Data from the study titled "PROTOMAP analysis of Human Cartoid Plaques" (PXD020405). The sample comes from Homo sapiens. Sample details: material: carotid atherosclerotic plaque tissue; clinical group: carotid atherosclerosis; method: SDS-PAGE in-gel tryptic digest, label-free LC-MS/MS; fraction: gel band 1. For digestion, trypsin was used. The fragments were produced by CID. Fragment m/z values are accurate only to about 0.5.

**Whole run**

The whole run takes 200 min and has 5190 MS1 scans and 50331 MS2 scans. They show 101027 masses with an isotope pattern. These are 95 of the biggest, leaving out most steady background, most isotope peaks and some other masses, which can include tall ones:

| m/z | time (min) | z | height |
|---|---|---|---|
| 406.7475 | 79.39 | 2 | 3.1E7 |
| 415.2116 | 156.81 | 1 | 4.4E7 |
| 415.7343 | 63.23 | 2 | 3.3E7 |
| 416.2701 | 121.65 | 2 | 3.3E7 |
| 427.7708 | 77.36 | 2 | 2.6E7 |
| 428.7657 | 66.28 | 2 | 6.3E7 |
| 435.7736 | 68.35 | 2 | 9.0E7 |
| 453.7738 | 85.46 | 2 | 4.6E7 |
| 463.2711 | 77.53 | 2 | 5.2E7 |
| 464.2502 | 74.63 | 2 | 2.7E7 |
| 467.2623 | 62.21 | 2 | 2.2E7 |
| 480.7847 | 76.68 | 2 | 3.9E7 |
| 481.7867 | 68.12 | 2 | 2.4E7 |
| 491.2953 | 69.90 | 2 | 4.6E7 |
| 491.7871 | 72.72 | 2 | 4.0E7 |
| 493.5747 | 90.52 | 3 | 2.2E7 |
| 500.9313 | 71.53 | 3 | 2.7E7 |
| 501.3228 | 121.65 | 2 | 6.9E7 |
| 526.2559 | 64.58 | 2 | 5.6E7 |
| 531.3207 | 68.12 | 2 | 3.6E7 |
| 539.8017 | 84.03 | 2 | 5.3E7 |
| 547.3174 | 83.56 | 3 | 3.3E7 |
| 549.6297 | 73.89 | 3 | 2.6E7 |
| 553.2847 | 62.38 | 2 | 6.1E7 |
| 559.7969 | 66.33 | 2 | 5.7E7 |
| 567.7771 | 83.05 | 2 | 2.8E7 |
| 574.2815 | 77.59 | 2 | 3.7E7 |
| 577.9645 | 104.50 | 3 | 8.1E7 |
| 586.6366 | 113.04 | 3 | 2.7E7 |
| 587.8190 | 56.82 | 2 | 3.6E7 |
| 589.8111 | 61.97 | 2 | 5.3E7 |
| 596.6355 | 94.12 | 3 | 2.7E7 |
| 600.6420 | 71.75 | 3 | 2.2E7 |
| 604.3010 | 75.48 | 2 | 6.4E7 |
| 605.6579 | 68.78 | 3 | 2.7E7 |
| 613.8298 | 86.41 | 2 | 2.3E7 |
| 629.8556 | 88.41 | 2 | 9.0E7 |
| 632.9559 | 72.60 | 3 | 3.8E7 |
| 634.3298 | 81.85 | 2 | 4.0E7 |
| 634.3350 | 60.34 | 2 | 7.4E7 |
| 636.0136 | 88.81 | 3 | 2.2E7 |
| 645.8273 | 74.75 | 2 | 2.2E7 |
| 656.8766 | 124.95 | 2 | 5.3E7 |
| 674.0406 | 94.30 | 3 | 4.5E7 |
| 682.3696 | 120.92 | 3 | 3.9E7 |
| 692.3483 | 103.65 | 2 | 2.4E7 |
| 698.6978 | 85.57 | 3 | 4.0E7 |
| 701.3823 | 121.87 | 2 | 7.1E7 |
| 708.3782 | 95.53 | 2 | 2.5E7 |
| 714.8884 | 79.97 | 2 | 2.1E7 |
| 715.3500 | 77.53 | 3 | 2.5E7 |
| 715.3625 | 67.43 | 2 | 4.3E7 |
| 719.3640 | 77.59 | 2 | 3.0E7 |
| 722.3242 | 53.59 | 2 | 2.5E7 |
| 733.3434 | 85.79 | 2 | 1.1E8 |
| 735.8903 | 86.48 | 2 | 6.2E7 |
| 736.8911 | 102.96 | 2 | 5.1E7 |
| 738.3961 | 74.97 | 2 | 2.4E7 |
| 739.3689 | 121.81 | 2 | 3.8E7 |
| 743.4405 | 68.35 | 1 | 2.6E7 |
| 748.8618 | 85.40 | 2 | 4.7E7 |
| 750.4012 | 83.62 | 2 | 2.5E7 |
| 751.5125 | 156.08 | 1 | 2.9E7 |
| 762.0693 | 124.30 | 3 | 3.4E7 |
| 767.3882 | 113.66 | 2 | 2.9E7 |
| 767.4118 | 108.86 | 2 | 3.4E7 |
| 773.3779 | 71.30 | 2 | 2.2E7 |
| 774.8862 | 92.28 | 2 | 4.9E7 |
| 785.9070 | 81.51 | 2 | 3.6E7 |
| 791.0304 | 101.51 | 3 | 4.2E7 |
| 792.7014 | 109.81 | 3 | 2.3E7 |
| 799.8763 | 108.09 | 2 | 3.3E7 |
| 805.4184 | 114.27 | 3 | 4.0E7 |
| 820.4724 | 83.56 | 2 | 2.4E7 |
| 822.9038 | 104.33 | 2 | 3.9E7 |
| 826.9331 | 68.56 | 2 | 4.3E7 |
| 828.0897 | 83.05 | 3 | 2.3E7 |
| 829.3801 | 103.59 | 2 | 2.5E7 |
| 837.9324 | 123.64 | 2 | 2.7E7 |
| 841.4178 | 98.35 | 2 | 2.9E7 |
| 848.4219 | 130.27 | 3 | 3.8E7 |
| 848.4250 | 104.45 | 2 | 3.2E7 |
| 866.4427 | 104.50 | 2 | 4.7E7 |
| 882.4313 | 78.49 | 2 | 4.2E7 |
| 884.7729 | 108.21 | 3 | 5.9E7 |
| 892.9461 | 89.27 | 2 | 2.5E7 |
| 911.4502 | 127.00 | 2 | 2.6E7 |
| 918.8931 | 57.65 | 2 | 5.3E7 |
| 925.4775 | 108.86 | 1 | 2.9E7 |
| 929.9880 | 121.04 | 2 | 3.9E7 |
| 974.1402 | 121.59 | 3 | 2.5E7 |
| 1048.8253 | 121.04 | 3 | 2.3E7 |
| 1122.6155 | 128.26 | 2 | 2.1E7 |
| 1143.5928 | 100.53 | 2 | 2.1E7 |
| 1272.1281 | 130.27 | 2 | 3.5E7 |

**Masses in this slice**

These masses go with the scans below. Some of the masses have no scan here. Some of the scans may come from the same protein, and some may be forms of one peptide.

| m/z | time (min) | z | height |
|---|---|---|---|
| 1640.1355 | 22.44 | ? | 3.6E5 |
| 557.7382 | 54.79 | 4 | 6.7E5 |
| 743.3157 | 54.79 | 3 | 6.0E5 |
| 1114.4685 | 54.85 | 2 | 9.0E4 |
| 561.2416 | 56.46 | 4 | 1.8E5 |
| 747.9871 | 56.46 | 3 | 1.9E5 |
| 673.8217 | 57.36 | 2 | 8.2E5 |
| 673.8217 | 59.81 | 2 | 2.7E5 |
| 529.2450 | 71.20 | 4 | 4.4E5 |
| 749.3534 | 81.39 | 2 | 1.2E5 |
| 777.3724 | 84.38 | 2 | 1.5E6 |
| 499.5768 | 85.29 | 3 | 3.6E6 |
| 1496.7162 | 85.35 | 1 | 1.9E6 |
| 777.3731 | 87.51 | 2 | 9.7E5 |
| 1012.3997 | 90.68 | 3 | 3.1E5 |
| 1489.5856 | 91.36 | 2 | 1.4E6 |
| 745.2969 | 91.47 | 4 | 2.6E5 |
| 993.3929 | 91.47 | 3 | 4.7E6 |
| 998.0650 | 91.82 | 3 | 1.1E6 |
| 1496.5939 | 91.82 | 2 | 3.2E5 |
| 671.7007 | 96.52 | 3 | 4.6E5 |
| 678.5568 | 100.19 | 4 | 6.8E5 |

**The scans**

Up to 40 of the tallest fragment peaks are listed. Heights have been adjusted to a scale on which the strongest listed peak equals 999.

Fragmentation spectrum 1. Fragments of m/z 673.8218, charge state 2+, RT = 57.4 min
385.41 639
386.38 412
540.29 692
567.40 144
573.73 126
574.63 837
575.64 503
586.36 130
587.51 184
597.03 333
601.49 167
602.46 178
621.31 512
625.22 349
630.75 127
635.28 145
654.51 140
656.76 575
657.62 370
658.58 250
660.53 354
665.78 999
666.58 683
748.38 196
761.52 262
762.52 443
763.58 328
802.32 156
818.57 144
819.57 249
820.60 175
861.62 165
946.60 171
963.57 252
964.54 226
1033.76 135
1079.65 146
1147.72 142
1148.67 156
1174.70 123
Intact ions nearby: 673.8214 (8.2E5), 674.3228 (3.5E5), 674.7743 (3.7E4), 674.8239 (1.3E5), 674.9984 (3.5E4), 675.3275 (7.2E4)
ID: VTND[Carbamidomethyl]VC[Carbamidomethyl]SEPLR
How sure: long shot, 30%
Other candidates: -
Protein: Latent-transforming growth factor beta-binding protein 2 (LTBP2, Q14767), if the peptide is right
Assignments: y3 385.41, y5 601.49, y6 761.52, y9++ 573.73, b5 586.36, p-NH3++ 665.78

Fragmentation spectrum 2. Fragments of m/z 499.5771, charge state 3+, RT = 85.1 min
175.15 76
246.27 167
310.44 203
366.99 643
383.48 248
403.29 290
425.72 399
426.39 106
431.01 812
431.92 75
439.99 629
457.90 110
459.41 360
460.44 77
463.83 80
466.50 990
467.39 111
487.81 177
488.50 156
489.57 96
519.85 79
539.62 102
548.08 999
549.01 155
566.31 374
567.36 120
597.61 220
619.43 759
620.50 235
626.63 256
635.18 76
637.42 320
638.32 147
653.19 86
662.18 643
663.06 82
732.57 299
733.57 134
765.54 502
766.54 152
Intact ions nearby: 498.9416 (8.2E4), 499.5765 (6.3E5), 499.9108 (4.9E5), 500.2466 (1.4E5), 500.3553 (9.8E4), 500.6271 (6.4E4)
ID: SSEVYAQLC[Carbamidomethyl]NVAR
How sure: near certain, 99%
Other candidates: -
Protein: Latent-transforming growth factor beta-binding protein 2 (LTBP2, Q14767)
Assignments: y2 246.27, y4 459.41, y5 619.43, y6 732.57, y6++ 366.99, y7++ 431.01, y8++ 466.50, y9++ 548.08, y10++ 597.61, b4 403.29, b5 566.31, b6 637.42, b7 765.54, b7++ 383.48, b8++ 439.99, b9++ 519.85, b11++ 626.63, y5++ or b6-H2O++ 310.44, y11-H2O++ or b12-H2O++ 653.19, y11++ or b12++ 662.18, y4 isotope 460.44, b5 isotope 567.36, y5 isotope 620.50, b6 isotope 638.32, y6 isotope 733.57, b7 isotope 766.54

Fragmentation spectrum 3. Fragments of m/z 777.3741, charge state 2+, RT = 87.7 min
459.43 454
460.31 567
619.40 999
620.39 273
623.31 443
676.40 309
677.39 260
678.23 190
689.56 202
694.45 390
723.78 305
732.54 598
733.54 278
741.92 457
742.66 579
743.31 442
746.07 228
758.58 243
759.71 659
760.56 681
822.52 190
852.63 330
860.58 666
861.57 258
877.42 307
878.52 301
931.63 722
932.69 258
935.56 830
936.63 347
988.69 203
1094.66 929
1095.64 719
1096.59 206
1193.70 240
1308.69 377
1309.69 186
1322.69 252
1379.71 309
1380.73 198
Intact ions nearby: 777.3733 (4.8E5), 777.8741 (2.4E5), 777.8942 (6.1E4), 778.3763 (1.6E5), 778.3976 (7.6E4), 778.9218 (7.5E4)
Against scan 2, this peptide measures about 57.02 Da heavier. The peaks in common include that scan's y4, y5 and y6. Shifted by that mass: scan 2's b4 to 460.31, b5 to 623.31, b6 to 694.45, b7 to 822.52.
ID: [Carbamidomethyl]-SSEVYAQLC[Carbamidomethyl]NVAR
How sure: likely, 65%
Other candidates: SSE[Carbamidomethyl]VYAQLC[Carbamidomethyl]NVAR (long shot, 5%)
The site of the modification is ambiguous.
Protein: Latent-transforming growth factor beta-binding protein 2 (LTBP2, Q14767), if the peptide is right
Assignments for the leading candidate: y4 459.43, y5 619.40, y6 732.54, y7 860.58, y8 931.63, y9 1094.66, y10 1193.70, y11 1322.69, b4 460.31, b5 623.31, b6 694.45, b7 822.52, b8 935.56, b11 1308.69, b12 1379.71, b6-H2O 676.40, y5 isotope 620.39, y6 isotope 733.54, y7 isotope 861.57, y8 isotope 932.69, b8 isotope 936.63, b11 isotope 1309.69, b12 isotope 1380.73

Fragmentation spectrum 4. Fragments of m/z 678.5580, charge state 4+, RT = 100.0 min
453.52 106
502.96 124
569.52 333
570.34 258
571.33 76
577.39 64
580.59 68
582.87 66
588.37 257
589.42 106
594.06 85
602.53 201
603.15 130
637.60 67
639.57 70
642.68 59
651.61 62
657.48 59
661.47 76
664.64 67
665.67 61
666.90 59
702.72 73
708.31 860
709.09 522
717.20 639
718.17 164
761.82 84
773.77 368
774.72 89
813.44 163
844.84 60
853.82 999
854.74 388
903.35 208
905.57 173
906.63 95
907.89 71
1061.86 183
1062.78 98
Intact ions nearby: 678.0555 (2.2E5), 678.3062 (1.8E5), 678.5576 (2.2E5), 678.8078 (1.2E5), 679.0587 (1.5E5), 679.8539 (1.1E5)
ID: C[Carbamidomethyl]LNTVPGYVC[Carbamidomethyl]LC[Carbamidomethyl]N[Deamidated]PGFHYDASHK picked at isotope +1
How sure: toss-up, 60%
Other candidates: C[Carbamidomethyl]LNTVPGYVC[Carbamidomethyl]LC[Carbamidomethyl]NPGFHYDASHK picked at isotope +2 (long shot, 30%)
The extra dalton could be deamidation or an isotope peak.
Protein: Latent-transforming growth factor beta-binding protein 2 (LTBP2, Q14767)
Assignments for the leading candidate: y11++ 637.60, y12++ 717.20, y13++ 773.77, y15++ 903.35, y21+++ 813.44, b5 588.37, b8 905.57, b8++ 453.52, b11++ 639.57, y8++ or b9++ 502.96, y14++ or b15++ 853.82, y18++ or y9 1061.86, b5 isotope 589.42, b8 isotope 906.63

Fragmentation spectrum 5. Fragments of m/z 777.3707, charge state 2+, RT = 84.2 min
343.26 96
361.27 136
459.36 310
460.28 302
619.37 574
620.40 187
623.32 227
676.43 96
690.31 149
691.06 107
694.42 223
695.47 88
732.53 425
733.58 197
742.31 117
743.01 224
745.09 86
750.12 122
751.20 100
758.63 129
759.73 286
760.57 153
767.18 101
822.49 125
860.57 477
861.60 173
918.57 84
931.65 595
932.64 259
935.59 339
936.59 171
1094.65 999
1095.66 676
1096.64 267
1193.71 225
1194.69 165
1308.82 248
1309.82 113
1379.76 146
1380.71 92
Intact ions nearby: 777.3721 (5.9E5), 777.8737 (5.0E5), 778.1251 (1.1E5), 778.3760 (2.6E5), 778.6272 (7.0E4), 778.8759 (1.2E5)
Against scan 2, the neutral mass is about 57.02 Da heavier. Recurring here: scan 2's y4, y5 and y6. Shifted by that mass: that scan's b5 to 623.32, b6 to 694.42, b7 to 822.49.
ID: SSE[Carbamidomethyl]VYAQLC[Carbamidomethyl]NVAR
How sure: toss-up, 50%
Other candidates: [Carbamidomethyl]-SSEVYAQLC[Carbamidomethyl]NVAR (long shot, 35%)
The site of the modification is ambiguous.
Protein: Latent-transforming growth factor beta-binding protein 2 (LTBP2, Q14767)
Assignments for the leading candidate: y4 459.36, y5 619.37, y6 732.53, y7 860.57, y8 931.65, y9 1094.65, y10 1193.71, b3 361.27, b5 623.32, b6 694.42, b7 822.49, b8 935.59, b11 1308.82, b3-H2O 343.26, b6-H2O 676.43, b8-NH3 918.57, y11 or b12 1379.76, y5 isotope 620.40, b6 isotope 695.47, y6 isotope 733.58, y7 isotope 861.60, y8 isotope 932.64, b8 isotope 936.59, y10 isotope 1194.69, b11 isotope 1309.82

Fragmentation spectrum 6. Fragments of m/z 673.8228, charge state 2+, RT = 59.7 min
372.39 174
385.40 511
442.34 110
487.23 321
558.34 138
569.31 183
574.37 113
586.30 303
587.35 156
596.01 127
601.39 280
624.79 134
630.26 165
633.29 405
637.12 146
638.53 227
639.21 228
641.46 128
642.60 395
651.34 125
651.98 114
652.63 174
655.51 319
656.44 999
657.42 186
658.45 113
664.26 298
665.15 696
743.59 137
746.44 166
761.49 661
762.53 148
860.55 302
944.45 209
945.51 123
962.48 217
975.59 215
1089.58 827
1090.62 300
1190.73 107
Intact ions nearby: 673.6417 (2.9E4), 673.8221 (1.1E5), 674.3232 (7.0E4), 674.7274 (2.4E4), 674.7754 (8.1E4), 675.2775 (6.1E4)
ID: [Carbamidomethyl]-VTNDVC[Carbamidomethyl]SEPLR
How sure: very likely, 85%
Other candidates: -
Protein: Latent-transforming growth factor beta-binding protein 2 (LTBP2, Q14767)
Assignments: y3 385.40, y5 601.39, y6 761.49, y7 860.55, y8 975.59, y9 1089.58, y10 1190.73, y10++ 596.01, b3 372.39, b4 487.23, b5 586.30, b6 746.44, b8 962.48, b5-NH3 569.31, b8-H2O 944.45, p-H2O++ 665.15, b5 isotope 587.35, y6 isotope 762.53, y9 isotope 1090.62

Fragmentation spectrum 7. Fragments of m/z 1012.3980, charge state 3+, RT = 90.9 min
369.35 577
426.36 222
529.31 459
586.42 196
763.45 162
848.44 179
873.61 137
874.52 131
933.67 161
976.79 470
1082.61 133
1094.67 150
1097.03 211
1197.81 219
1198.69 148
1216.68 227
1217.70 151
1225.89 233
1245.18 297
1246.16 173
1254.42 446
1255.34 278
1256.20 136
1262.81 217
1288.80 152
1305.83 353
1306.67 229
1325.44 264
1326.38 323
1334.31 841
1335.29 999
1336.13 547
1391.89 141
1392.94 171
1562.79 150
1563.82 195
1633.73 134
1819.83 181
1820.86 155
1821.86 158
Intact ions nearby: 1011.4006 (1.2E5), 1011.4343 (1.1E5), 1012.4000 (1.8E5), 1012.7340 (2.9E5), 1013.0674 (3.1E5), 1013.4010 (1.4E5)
ID: [Carbamidomethyl]-TTYTEC[Carbamidomethyl]C[Carbamidomethyl]C[Carbamidomethyl]QDGEAWSQQC[Carbamidomethyl]ALC[Carbamidomethyl]PPR
How sure: long shot, 20%
Other candidates: TTYTEC[Carbamidomethyl]C[Carbamidomethyl]C[Carbamidomethyl]QD[Carbamidomethyl]GEAWSQQC[Carbamidomethyl]ALC[Carbamidomethyl]PPR (long shot, 5%); TTYTEC[Carbamidomethyl]C[Carbamidomethyl]C[Carbamidomethyl]QDGE[Carbamidomethyl]AWSQQC[Carbamidomethyl]ALC[Carbamidomethyl]PPR (long shot, 5%); TTYTE[Carbamidomethyl]C[Carbamidomethyl]C[Carbamidomethyl]C[Carbamidomethyl]QDGEAWSQQC[Carbamidomethyl]ALC[Carbamidomethyl]PPR (long shot, 5%)
The site of the modification is ambiguous.
Protein: Latent-transforming growth factor beta-binding protein 2 (LTBP2, Q14767), if the peptide is right
Assignments for the leading candidate: y3 369.35, y4 529.31, y7 873.61, y10 1216.68, b12 1562.79, b13 1633.73, b14 1819.83, b19++ 1197.81, b20++ 1254.42, b21++ 1334.31, b20-H2O++ 1245.18, y10 isotope 1217.70, b14 isotope 1820.86

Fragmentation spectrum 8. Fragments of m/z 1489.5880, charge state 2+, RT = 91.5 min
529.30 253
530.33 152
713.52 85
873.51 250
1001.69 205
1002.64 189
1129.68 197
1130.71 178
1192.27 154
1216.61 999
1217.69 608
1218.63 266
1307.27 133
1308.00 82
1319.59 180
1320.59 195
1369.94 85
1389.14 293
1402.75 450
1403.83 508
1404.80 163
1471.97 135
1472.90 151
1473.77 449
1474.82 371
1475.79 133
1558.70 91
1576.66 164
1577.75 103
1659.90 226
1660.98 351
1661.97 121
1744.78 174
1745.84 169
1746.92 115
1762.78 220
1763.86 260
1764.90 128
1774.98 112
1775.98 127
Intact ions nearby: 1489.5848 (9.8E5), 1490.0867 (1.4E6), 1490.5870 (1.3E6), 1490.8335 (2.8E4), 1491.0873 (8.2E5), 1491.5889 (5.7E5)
ID: TTYTEC[Carbamidomethyl]C[Carbamidomethyl]C[Carbamidomethyl]QDGEAWSQQC[Carbamidomethyl]ALC[Carbamidomethyl]PPR
How sure: near certain, 99%
Other candidates: -
Protein: Latent-transforming growth factor beta-binding protein 2 (LTBP2, Q14767)
Assignments: y4 529.30, y6 713.52, y7 873.51, y8 1001.69, y9 1129.68, y10 1216.61, y11 1402.75, y12 1473.77, y14 1659.90, y15 1774.98, y19++ 1192.27, y21++ 1307.27, b10 1319.59, b13 1576.66, b14 1762.78, b13-H2O 1558.70, b14-H2O 1744.78, y9 isotope 1130.71, y10 isotope 1217.69, y12 isotope 1474.82, b13 isotope 1577.75, b14-H2O isotope 1745.84, b14 isotope 1763.86, y15 isotope 1775.98

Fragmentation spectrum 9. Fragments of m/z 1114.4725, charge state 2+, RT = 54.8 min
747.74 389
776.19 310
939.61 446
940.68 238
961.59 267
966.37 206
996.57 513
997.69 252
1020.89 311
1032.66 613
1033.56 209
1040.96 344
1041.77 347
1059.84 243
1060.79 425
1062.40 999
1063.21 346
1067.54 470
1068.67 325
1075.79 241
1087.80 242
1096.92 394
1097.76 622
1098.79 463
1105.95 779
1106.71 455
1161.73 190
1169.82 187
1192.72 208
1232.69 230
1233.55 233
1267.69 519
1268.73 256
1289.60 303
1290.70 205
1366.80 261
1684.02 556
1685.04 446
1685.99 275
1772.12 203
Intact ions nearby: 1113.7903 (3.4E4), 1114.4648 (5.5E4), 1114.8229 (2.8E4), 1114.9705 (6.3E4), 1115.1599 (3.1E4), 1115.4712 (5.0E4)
ID: C[Carbamidomethyl]HC[Carbamidomethyl]SPGYVAEAGPPHC[Carbamidomethyl]TAKE
How sure: very likely, 90%
Other candidates: -
Protein: Latent-transforming growth factor beta-binding protein 2 (LTBP2, Q14767)
Assignments: y8 939.61, y9 996.57, y10 1067.54, y12 1267.69, y13 1366.80, y16 1684.02, y18++ 966.37, b8 961.59, b9 1032.66, b10 1161.73, b11 1232.69, b12 1289.60, p-H2O++ 1105.95, y8 isotope 940.68, y9 isotope 997.69, b9 isotope 1033.56, y10 isotope 1068.67, y12 isotope 1268.73, b12 isotope 1290.70, y16 isotope 1685.04

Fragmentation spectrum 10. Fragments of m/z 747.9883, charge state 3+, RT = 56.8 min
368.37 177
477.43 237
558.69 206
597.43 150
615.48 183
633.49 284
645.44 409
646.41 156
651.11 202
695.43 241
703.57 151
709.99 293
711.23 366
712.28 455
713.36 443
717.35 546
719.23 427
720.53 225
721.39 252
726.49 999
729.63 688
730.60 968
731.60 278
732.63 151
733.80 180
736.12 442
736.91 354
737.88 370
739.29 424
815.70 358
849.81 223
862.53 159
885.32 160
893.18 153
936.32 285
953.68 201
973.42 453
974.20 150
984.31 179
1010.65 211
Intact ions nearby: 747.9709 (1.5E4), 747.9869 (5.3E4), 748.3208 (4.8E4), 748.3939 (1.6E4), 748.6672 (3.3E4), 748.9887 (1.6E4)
ID: C[Carbamidomethyl]HC[Carbamidomethyl]SPGYVAEAGPPHC[Propionamide]TAKE
How sure: long shot, 35%
Other candidates: -
Protein: Latent-transforming growth factor beta-binding protein 2 (LTBP2, Q14767), if the peptide is right
Assignments: y8 953.68, y8++ 477.43, y9 1010.65, y16++ 849.81, y17++ 893.18, y18++ 973.42, b12++ 645.44, b18++ 984.31, y8-NH3 936.32

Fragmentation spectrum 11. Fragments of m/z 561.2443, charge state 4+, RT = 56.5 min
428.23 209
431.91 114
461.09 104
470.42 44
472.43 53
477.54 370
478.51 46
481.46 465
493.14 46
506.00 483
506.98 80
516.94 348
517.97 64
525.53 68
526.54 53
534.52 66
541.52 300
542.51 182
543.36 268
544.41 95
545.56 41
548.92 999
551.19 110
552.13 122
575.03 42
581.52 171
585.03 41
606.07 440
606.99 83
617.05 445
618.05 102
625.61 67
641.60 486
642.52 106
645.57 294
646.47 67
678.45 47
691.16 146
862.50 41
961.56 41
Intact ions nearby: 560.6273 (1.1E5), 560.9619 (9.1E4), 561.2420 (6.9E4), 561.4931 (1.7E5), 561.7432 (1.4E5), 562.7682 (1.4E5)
ID: C[Carbamidomethyl]HC[Carbamidomethyl]SPGYVAEAGPPHC[Carbamidomethyl]TAKE[Methyl]
How sure: long shot, 25%
Other candidates: C[Carbamidomethyl]HC[Carbamidomethyl]SPGYVAEAGPPHC[Carbamidomethyl]TAK[Methyl]E (long shot, 10%)
The site of the modification is ambiguous.
Protein: Latent-transforming growth factor beta-binding protein 2 (LTBP2, Q14767), if the peptide is right
Assignments for the leading candidate: y8++ 477.54, y9++ 506.00, y10++ 541.52, y11++ 606.07, y12++ 641.60, y12+++ 428.23, y13++ 691.16, y13+++ 461.09, b7++ 431.91, b8 961.56, b8++ 481.46, b9++ 516.94, b10++ 581.52, b11++ 617.05, b12++ 645.57

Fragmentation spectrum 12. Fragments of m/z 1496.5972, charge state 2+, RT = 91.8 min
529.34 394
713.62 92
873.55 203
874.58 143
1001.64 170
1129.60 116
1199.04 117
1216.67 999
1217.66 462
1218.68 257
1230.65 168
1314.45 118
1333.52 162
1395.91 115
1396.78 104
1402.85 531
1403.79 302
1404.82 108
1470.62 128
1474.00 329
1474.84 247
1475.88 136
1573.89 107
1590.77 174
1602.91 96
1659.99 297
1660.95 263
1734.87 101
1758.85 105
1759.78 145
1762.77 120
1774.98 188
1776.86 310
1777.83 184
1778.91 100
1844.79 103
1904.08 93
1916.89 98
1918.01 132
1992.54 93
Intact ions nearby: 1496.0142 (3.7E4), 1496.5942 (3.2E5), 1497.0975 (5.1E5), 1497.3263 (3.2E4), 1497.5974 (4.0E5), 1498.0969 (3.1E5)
Compared with scan 8, this peptide measures about 14.02 Da heavier. Recurring here: that scan's y7, y8, y9, y10, y11, y12, y14 and y15. Shifted by that mass, divided by the ion's charge: that scan's b10 to 1333.52, b13 to 1590.77, b14 to 1776.86, y21++ to 1314.45.
ID: TTYTEC[Carbamidomethyl]C[Carbamidomethyl]C[Propionamide]QDGEAWSQQC[Carbamidomethyl]ALC[Carbamidomethyl]PPR
How sure: likely, 70%
Other candidates: -
Protein: Latent-transforming growth factor beta-binding protein 2 (LTBP2, Q14767), if the peptide is right
Assignments: y4 529.34, y6 713.62, y7 873.55, y8 1001.64, y9 1129.60, y10 1216.67, y11 1402.85, y12 1474.00, y13 1602.91, y14 1659.99, y15 1774.98, y21++ 1314.45, y22++ 1395.91, b10 1333.52, b13 1590.77, b14 1776.86, b14-H2O 1758.85, b14-NH3 1759.78, y7 isotope 874.58, y10 isotope 1217.66, y11 isotope 1403.79, y12 isotope 1474.84, y14 isotope 1660.95, b14 isotope 1777.83

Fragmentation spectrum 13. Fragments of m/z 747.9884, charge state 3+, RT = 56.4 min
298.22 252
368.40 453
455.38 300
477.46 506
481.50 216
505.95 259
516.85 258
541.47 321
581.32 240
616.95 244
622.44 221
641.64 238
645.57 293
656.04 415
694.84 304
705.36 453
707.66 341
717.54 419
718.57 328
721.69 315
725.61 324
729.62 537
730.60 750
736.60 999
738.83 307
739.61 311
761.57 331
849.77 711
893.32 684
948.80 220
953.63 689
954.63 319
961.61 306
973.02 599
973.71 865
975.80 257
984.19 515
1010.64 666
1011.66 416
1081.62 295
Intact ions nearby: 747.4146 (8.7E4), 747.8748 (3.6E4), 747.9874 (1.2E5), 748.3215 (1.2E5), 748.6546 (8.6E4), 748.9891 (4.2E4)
Compared with scan 9, the neutral mass is about 14.01 Da heavier. Moved by the same mass, divided by the ion's charge: that scan's y8 to 953.63, y9 to 1010.64, y10 to 1081.62, y18++ to 973.02.
ID: C[Carbamidomethyl]HC[Carbamidomethyl]SPGYVAEAGPPHC[Propionamide]TAKE
How sure: likely, 70%
Other candidates: -
Protein: Latent-transforming growth factor beta-binding protein 2 (LTBP2, Q14767), if the peptide is right
Assignments: y5 622.44, y8 953.63, y8++ 477.46, y9 1010.64, y9++ 505.95, y10 1081.62, y10++ 541.47, y12++ 641.64, y16++ 849.77, y17++ 893.32, y18++ 973.02, y19+++ 694.84, b2 298.22, b8++ 481.50, b9++ 516.85, b10++ 581.32, b11++ 616.95, b12++ 645.57, b17++ 948.80, b18++ 984.19, y8 isotope 954.63, y9 isotope 1011.66

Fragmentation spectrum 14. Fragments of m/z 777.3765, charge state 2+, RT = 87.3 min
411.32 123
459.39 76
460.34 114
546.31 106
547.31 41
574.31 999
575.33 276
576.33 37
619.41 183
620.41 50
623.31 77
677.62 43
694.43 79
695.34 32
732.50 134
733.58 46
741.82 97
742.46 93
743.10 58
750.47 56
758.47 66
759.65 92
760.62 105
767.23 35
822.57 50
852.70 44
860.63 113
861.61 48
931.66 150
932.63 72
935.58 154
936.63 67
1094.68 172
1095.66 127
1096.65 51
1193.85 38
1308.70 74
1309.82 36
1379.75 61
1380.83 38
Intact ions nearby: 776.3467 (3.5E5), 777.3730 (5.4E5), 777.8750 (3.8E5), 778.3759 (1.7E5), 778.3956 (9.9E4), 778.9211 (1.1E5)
ID: [Carbamidomethyl]-SSEVYAQLC[Carbamidomethyl]NVAR
How sure: toss-up, 40%
Other candidates: SSE[Carbamidomethyl]VYAQLC[Carbamidomethyl]NVAR (long shot, 30%)
The site of the modification is ambiguous.
Protein: Latent-transforming growth factor beta-binding protein 2 (LTBP2, Q14767), if the peptide is right
Assignments for the leading candidate: y4 459.39, y5 619.41, y6 732.50, y7 860.63, y8 931.66, y9 1094.68, y10 1193.85, b4 460.34, b5 623.31, b6 694.43, b7 822.57, b8 935.58, b11 1308.70, b12 1379.75, y5 isotope 620.41, b6 isotope 695.34, y6 isotope 733.58, y7 isotope 861.61, y8 isotope 932.63, b8 isotope 936.63, b11 isotope 1309.82, b12 isotope 1380.83

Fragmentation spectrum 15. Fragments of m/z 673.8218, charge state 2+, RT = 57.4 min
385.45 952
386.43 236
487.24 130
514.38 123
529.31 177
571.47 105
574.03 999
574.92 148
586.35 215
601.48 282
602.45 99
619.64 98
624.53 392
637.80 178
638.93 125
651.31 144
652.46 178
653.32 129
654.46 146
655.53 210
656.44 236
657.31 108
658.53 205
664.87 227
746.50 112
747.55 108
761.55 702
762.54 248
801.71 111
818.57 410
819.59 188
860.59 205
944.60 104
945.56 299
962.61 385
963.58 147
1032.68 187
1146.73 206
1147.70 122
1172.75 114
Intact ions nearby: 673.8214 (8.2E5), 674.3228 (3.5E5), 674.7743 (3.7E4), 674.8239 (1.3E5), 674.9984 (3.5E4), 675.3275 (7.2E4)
The same precursor as scan 6, but 2 min earlier. A modification may sit on another residue here, which would move the fragments between the two sites. The peaks in common include that scan's b5, b6, b8, y3, y5, y6 and y7.
ID: VTND[Carbamidomethyl]VC[Carbamidomethyl]SEPLR
How sure: very likely, 90%
Other candidates: -
Protein: Latent-transforming growth factor beta-binding protein 2 (LTBP2, Q14767)
Assignments: y3 385.45, y4 514.38, y5 601.48, y6 761.55, y7 860.59, y8 1032.68, y9 1146.73, y9++ 574.03, y10++ 624.53, b5 586.35, b6 746.50, b8 962.61, b10 1172.75, b8-H2O 944.60, b8-NH3 945.56, p-H2O++ 664.87, y3 isotope 386.43, y5 isotope 602.45, y6 isotope 762.54, b8 isotope 963.58, y9 isotope 1147.70

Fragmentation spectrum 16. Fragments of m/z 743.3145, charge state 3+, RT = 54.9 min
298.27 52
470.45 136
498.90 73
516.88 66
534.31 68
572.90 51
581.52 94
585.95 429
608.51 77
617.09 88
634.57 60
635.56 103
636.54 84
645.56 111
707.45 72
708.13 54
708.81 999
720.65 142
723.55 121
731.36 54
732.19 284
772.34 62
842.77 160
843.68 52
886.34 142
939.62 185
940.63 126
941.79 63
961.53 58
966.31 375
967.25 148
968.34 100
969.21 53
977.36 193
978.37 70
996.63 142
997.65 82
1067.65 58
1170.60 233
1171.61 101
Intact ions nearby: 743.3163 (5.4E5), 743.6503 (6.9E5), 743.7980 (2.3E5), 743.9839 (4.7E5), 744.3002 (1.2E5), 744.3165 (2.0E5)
Same neutral mass as scan 9, at another charge and at about the same time. The peaks in common include scan 9's b8, y8, y9, y10 and y18++.
ID: C[Carbamidomethyl]HC[Carbamidomethyl]SPGYVAEAGPPHC[Carbamidomethyl]TAKE
How sure: near certain, 99%
Other candidates: -
Protein: Latent-transforming growth factor beta-binding protein 2 (LTBP2, Q14767)
Assignments: y5 608.51, y8 939.62, y8++ 470.45, y9 996.63, y9++ 498.90, y10 1067.65, y10++ 534.31, y12++ 634.57, y17++ 886.34, y18++ 966.31, b2 298.27, b8 961.53, b9++ 516.88, b10++ 581.52, b11++ 617.09, b12++ 645.56, b18++ 977.36, y16++ or y7 842.77, y8 isotope 940.63, y9 isotope 997.65

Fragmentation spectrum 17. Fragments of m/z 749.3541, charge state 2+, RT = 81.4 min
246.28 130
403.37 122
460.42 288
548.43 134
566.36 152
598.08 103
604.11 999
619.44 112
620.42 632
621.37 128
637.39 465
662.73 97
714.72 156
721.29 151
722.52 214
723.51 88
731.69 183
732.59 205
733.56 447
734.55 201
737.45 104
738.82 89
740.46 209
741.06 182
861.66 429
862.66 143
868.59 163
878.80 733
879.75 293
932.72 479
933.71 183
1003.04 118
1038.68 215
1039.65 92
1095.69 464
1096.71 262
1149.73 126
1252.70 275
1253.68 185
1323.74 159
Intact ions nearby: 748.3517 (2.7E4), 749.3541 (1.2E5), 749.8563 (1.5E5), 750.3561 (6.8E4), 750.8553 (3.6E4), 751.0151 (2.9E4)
Relative to scan 2, the neutral mass is about 0.98 Da heavier. Recurring here: that scan's b4, b5, b6, y2 and y10++.
ID: SSEVYAQLC[Carbamidomethyl]N[Deamidated]VAR
How sure: very likely, 95%
Other candidates: -
Protein: Latent-transforming growth factor beta-binding protein 2 (LTBP2, Q14767)
Assignments: y2 246.28, y4 460.42, y5 620.42, y6 733.56, y7 861.66, y8 932.72, y9 1095.69, y10++ 598.08, y11++ 662.73, b4 403.37, b5 566.36, b6 637.39, b9 1038.68, b11 1252.70, b5-H2O 548.43, b6-H2O 619.44, b12 or y11 1323.74, p-H2O++ 740.46, y5 isotope 621.37, y6 isotope 734.55, y7 isotope 862.66, y8 isotope 933.71, b9 isotope 1039.65, y9 isotope 1096.71, b11 isotope 1253.68

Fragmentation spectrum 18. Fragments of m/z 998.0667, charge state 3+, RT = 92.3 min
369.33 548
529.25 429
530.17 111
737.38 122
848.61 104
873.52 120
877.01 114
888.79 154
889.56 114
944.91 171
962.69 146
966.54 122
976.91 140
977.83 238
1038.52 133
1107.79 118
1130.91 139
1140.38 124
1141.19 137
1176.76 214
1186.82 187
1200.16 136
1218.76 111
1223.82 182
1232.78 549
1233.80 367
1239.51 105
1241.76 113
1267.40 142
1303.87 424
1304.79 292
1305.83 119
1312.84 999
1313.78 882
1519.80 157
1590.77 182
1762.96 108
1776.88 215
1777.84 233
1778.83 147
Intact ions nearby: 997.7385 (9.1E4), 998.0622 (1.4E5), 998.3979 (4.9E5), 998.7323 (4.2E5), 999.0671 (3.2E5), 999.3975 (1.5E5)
ID: TTYTEC[Carbamidomethyl]C[Carbamidomethyl]C[Propionamide]QDGEAWSQQC[Carbamidomethyl]ALC[Carbamidomethyl]PPR
How sure: long shot, 35%
Other candidates: -
Protein: Latent-transforming growth factor beta-binding protein 2 (LTBP2, Q14767), if the peptide is right
Assignments: y3 369.33, y4 529.25, y7 873.52, y12++ 737.38, b9 1218.76, b12 1519.80, b13 1590.77, b14 1776.88, b20++ 1232.78, b21++ 1312.84, b20-H2O++ 1223.82, b21-H2O++ 1303.87, y4 isotope 530.17, b14 isotope 1777.84

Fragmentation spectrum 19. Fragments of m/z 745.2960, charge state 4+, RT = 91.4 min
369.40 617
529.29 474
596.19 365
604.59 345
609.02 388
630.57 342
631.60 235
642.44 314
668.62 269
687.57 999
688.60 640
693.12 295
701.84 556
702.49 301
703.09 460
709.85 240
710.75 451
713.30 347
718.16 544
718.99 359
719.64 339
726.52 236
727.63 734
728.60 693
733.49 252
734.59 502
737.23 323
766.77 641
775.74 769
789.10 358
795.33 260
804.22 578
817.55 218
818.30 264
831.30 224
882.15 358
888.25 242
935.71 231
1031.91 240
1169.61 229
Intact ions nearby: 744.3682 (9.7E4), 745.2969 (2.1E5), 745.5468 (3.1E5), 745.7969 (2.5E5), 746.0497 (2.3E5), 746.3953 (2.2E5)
ID: TTYTEC[Carbamidomethyl]C[Carbamidomethyl]C[Carbamidomethyl]QDGEAWSQQC[Carbamidomethyl]ALC[Carbamidomethyl]PPR
How sure: very likely, 90%
Other candidates: -
Protein: Latent-transforming growth factor beta-binding protein 2 (LTBP2, Q14767)
Assignments: y3 369.40, y4 529.29, y5 642.44, y6 713.30, y10++ 609.02, y12++ 737.23, y15++ 888.25, y17++ 1031.91, b5 596.19, b13++ 789.10, b14++ 882.15

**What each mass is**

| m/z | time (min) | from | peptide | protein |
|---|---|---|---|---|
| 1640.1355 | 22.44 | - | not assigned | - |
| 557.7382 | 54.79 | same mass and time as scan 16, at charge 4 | C[Carbamidomethyl]HC[Carbamidomethyl]SPGYVAEAGPPHC[Carbamidomethyl]TAKE | LTBP2 |
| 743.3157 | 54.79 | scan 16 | C[Carbamidomethyl]HC[Carbamidomethyl]SPGYVAEAGPPHC[Carbamidomethyl]TAKE | LTBP2 |
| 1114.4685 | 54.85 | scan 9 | C[Carbamidomethyl]HC[Carbamidomethyl]SPGYVAEAGPPHC[Carbamidomethyl]TAKE | LTBP2 |
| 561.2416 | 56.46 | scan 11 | C[Carbamidomethyl]HC[Carbamidomethyl]SPGYVAEAGPPHC[Carbamidomethyl]TAKE[Methyl] (only a guess) | LTBP2, if the peptide is right |
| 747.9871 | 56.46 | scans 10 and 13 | C[Carbamidomethyl]HC[Carbamidomethyl]SPGYVAEAGPPHC[Propionamide]TAKE (uncertain) | LTBP2, if the peptide is right |
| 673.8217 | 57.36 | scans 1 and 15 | VTND[Carbamidomethyl]VC[Carbamidomethyl]SEPLR | LTBP2 |
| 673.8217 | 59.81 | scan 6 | [Carbamidomethyl]-VTNDVC[Carbamidomethyl]SEPLR | LTBP2 |
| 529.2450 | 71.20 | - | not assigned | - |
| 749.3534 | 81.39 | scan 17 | SSEVYAQLC[Carbamidomethyl]N[Deamidated]VAR | LTBP2 |
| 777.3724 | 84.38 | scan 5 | SSE[Carbamidomethyl]VYAQLC[Carbamidomethyl]NVAR (site uncertain) | LTBP2 |
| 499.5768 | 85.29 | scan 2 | SSEVYAQLC[Carbamidomethyl]NVAR | LTBP2 |
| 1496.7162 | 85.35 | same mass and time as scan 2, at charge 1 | SSEVYAQLC[Carbamidomethyl]NVAR | LTBP2 |
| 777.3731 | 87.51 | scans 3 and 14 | [Carbamidomethyl]-SSEVYAQLC[Carbamidomethyl]NVAR (uncertain) | LTBP2, if the peptide is right |
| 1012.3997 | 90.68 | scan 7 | [Carbamidomethyl]-TTYTEC[Carbamidomethyl]C[Carbamidomethyl]C[Carbamidomethyl]QDGEAWSQQC[Carbamidomethyl]ALC[Carbamidomethyl]PPR (only a guess) | LTBP2, if the peptide is right |
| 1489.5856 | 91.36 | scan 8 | TTYTEC[Carbamidomethyl]C[Carbamidomethyl]C[Carbamidomethyl]QDGEAWSQQC[Carbamidomethyl]ALC[Carbamidomethyl]PPR | LTBP2 |
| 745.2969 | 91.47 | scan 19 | TTYTEC[Carbamidomethyl]C[Carbamidomethyl]C[Carbamidomethyl]QDGEAWSQQC[Carbamidomethyl]ALC[Carbamidomethyl]PPR | LTBP2 |
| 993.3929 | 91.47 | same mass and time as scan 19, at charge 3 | TTYTEC[Carbamidomethyl]C[Carbamidomethyl]C[Carbamidomethyl]QDGEAWSQQC[Carbamidomethyl]ALC[Carbamidomethyl]PPR | LTBP2 |
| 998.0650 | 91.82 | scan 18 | TTYTEC[Carbamidomethyl]C[Carbamidomethyl]C[Propionamide]QDGEAWSQQC[Carbamidomethyl]ALC[Carbamidomethyl]PPR (only a guess) | LTBP2, if the peptide is right |
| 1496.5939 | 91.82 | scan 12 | TTYTEC[Carbamidomethyl]C[Carbamidomethyl]C[Propionamide]QDGEAWSQQC[Carbamidomethyl]ALC[Carbamidomethyl]PPR (uncertain) | LTBP2, if the peptide is right |
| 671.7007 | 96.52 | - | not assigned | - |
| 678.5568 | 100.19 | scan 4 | C[Carbamidomethyl]LNTVPGYVC[Carbamidomethyl]LC[Carbamidomethyl]N[Deamidated]PGFHYDASHK picked at isotope +1 (uncertain) | LTBP2 |

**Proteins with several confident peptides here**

- Scans 2, 4, 5, 6, 8, 9, 15, 16, 17 and 19: 5 peptides of Latent-transforming growth factor beta-binding protein 2 (LTBP2, Q14767). These scans cover residues 1502-1524, 1590-1600, 1604-1640 and 1802-1821 of its 1821 residues. Scans 1, 3, 7, 10, 11, 12, 13, 14 and 18 may belong here too.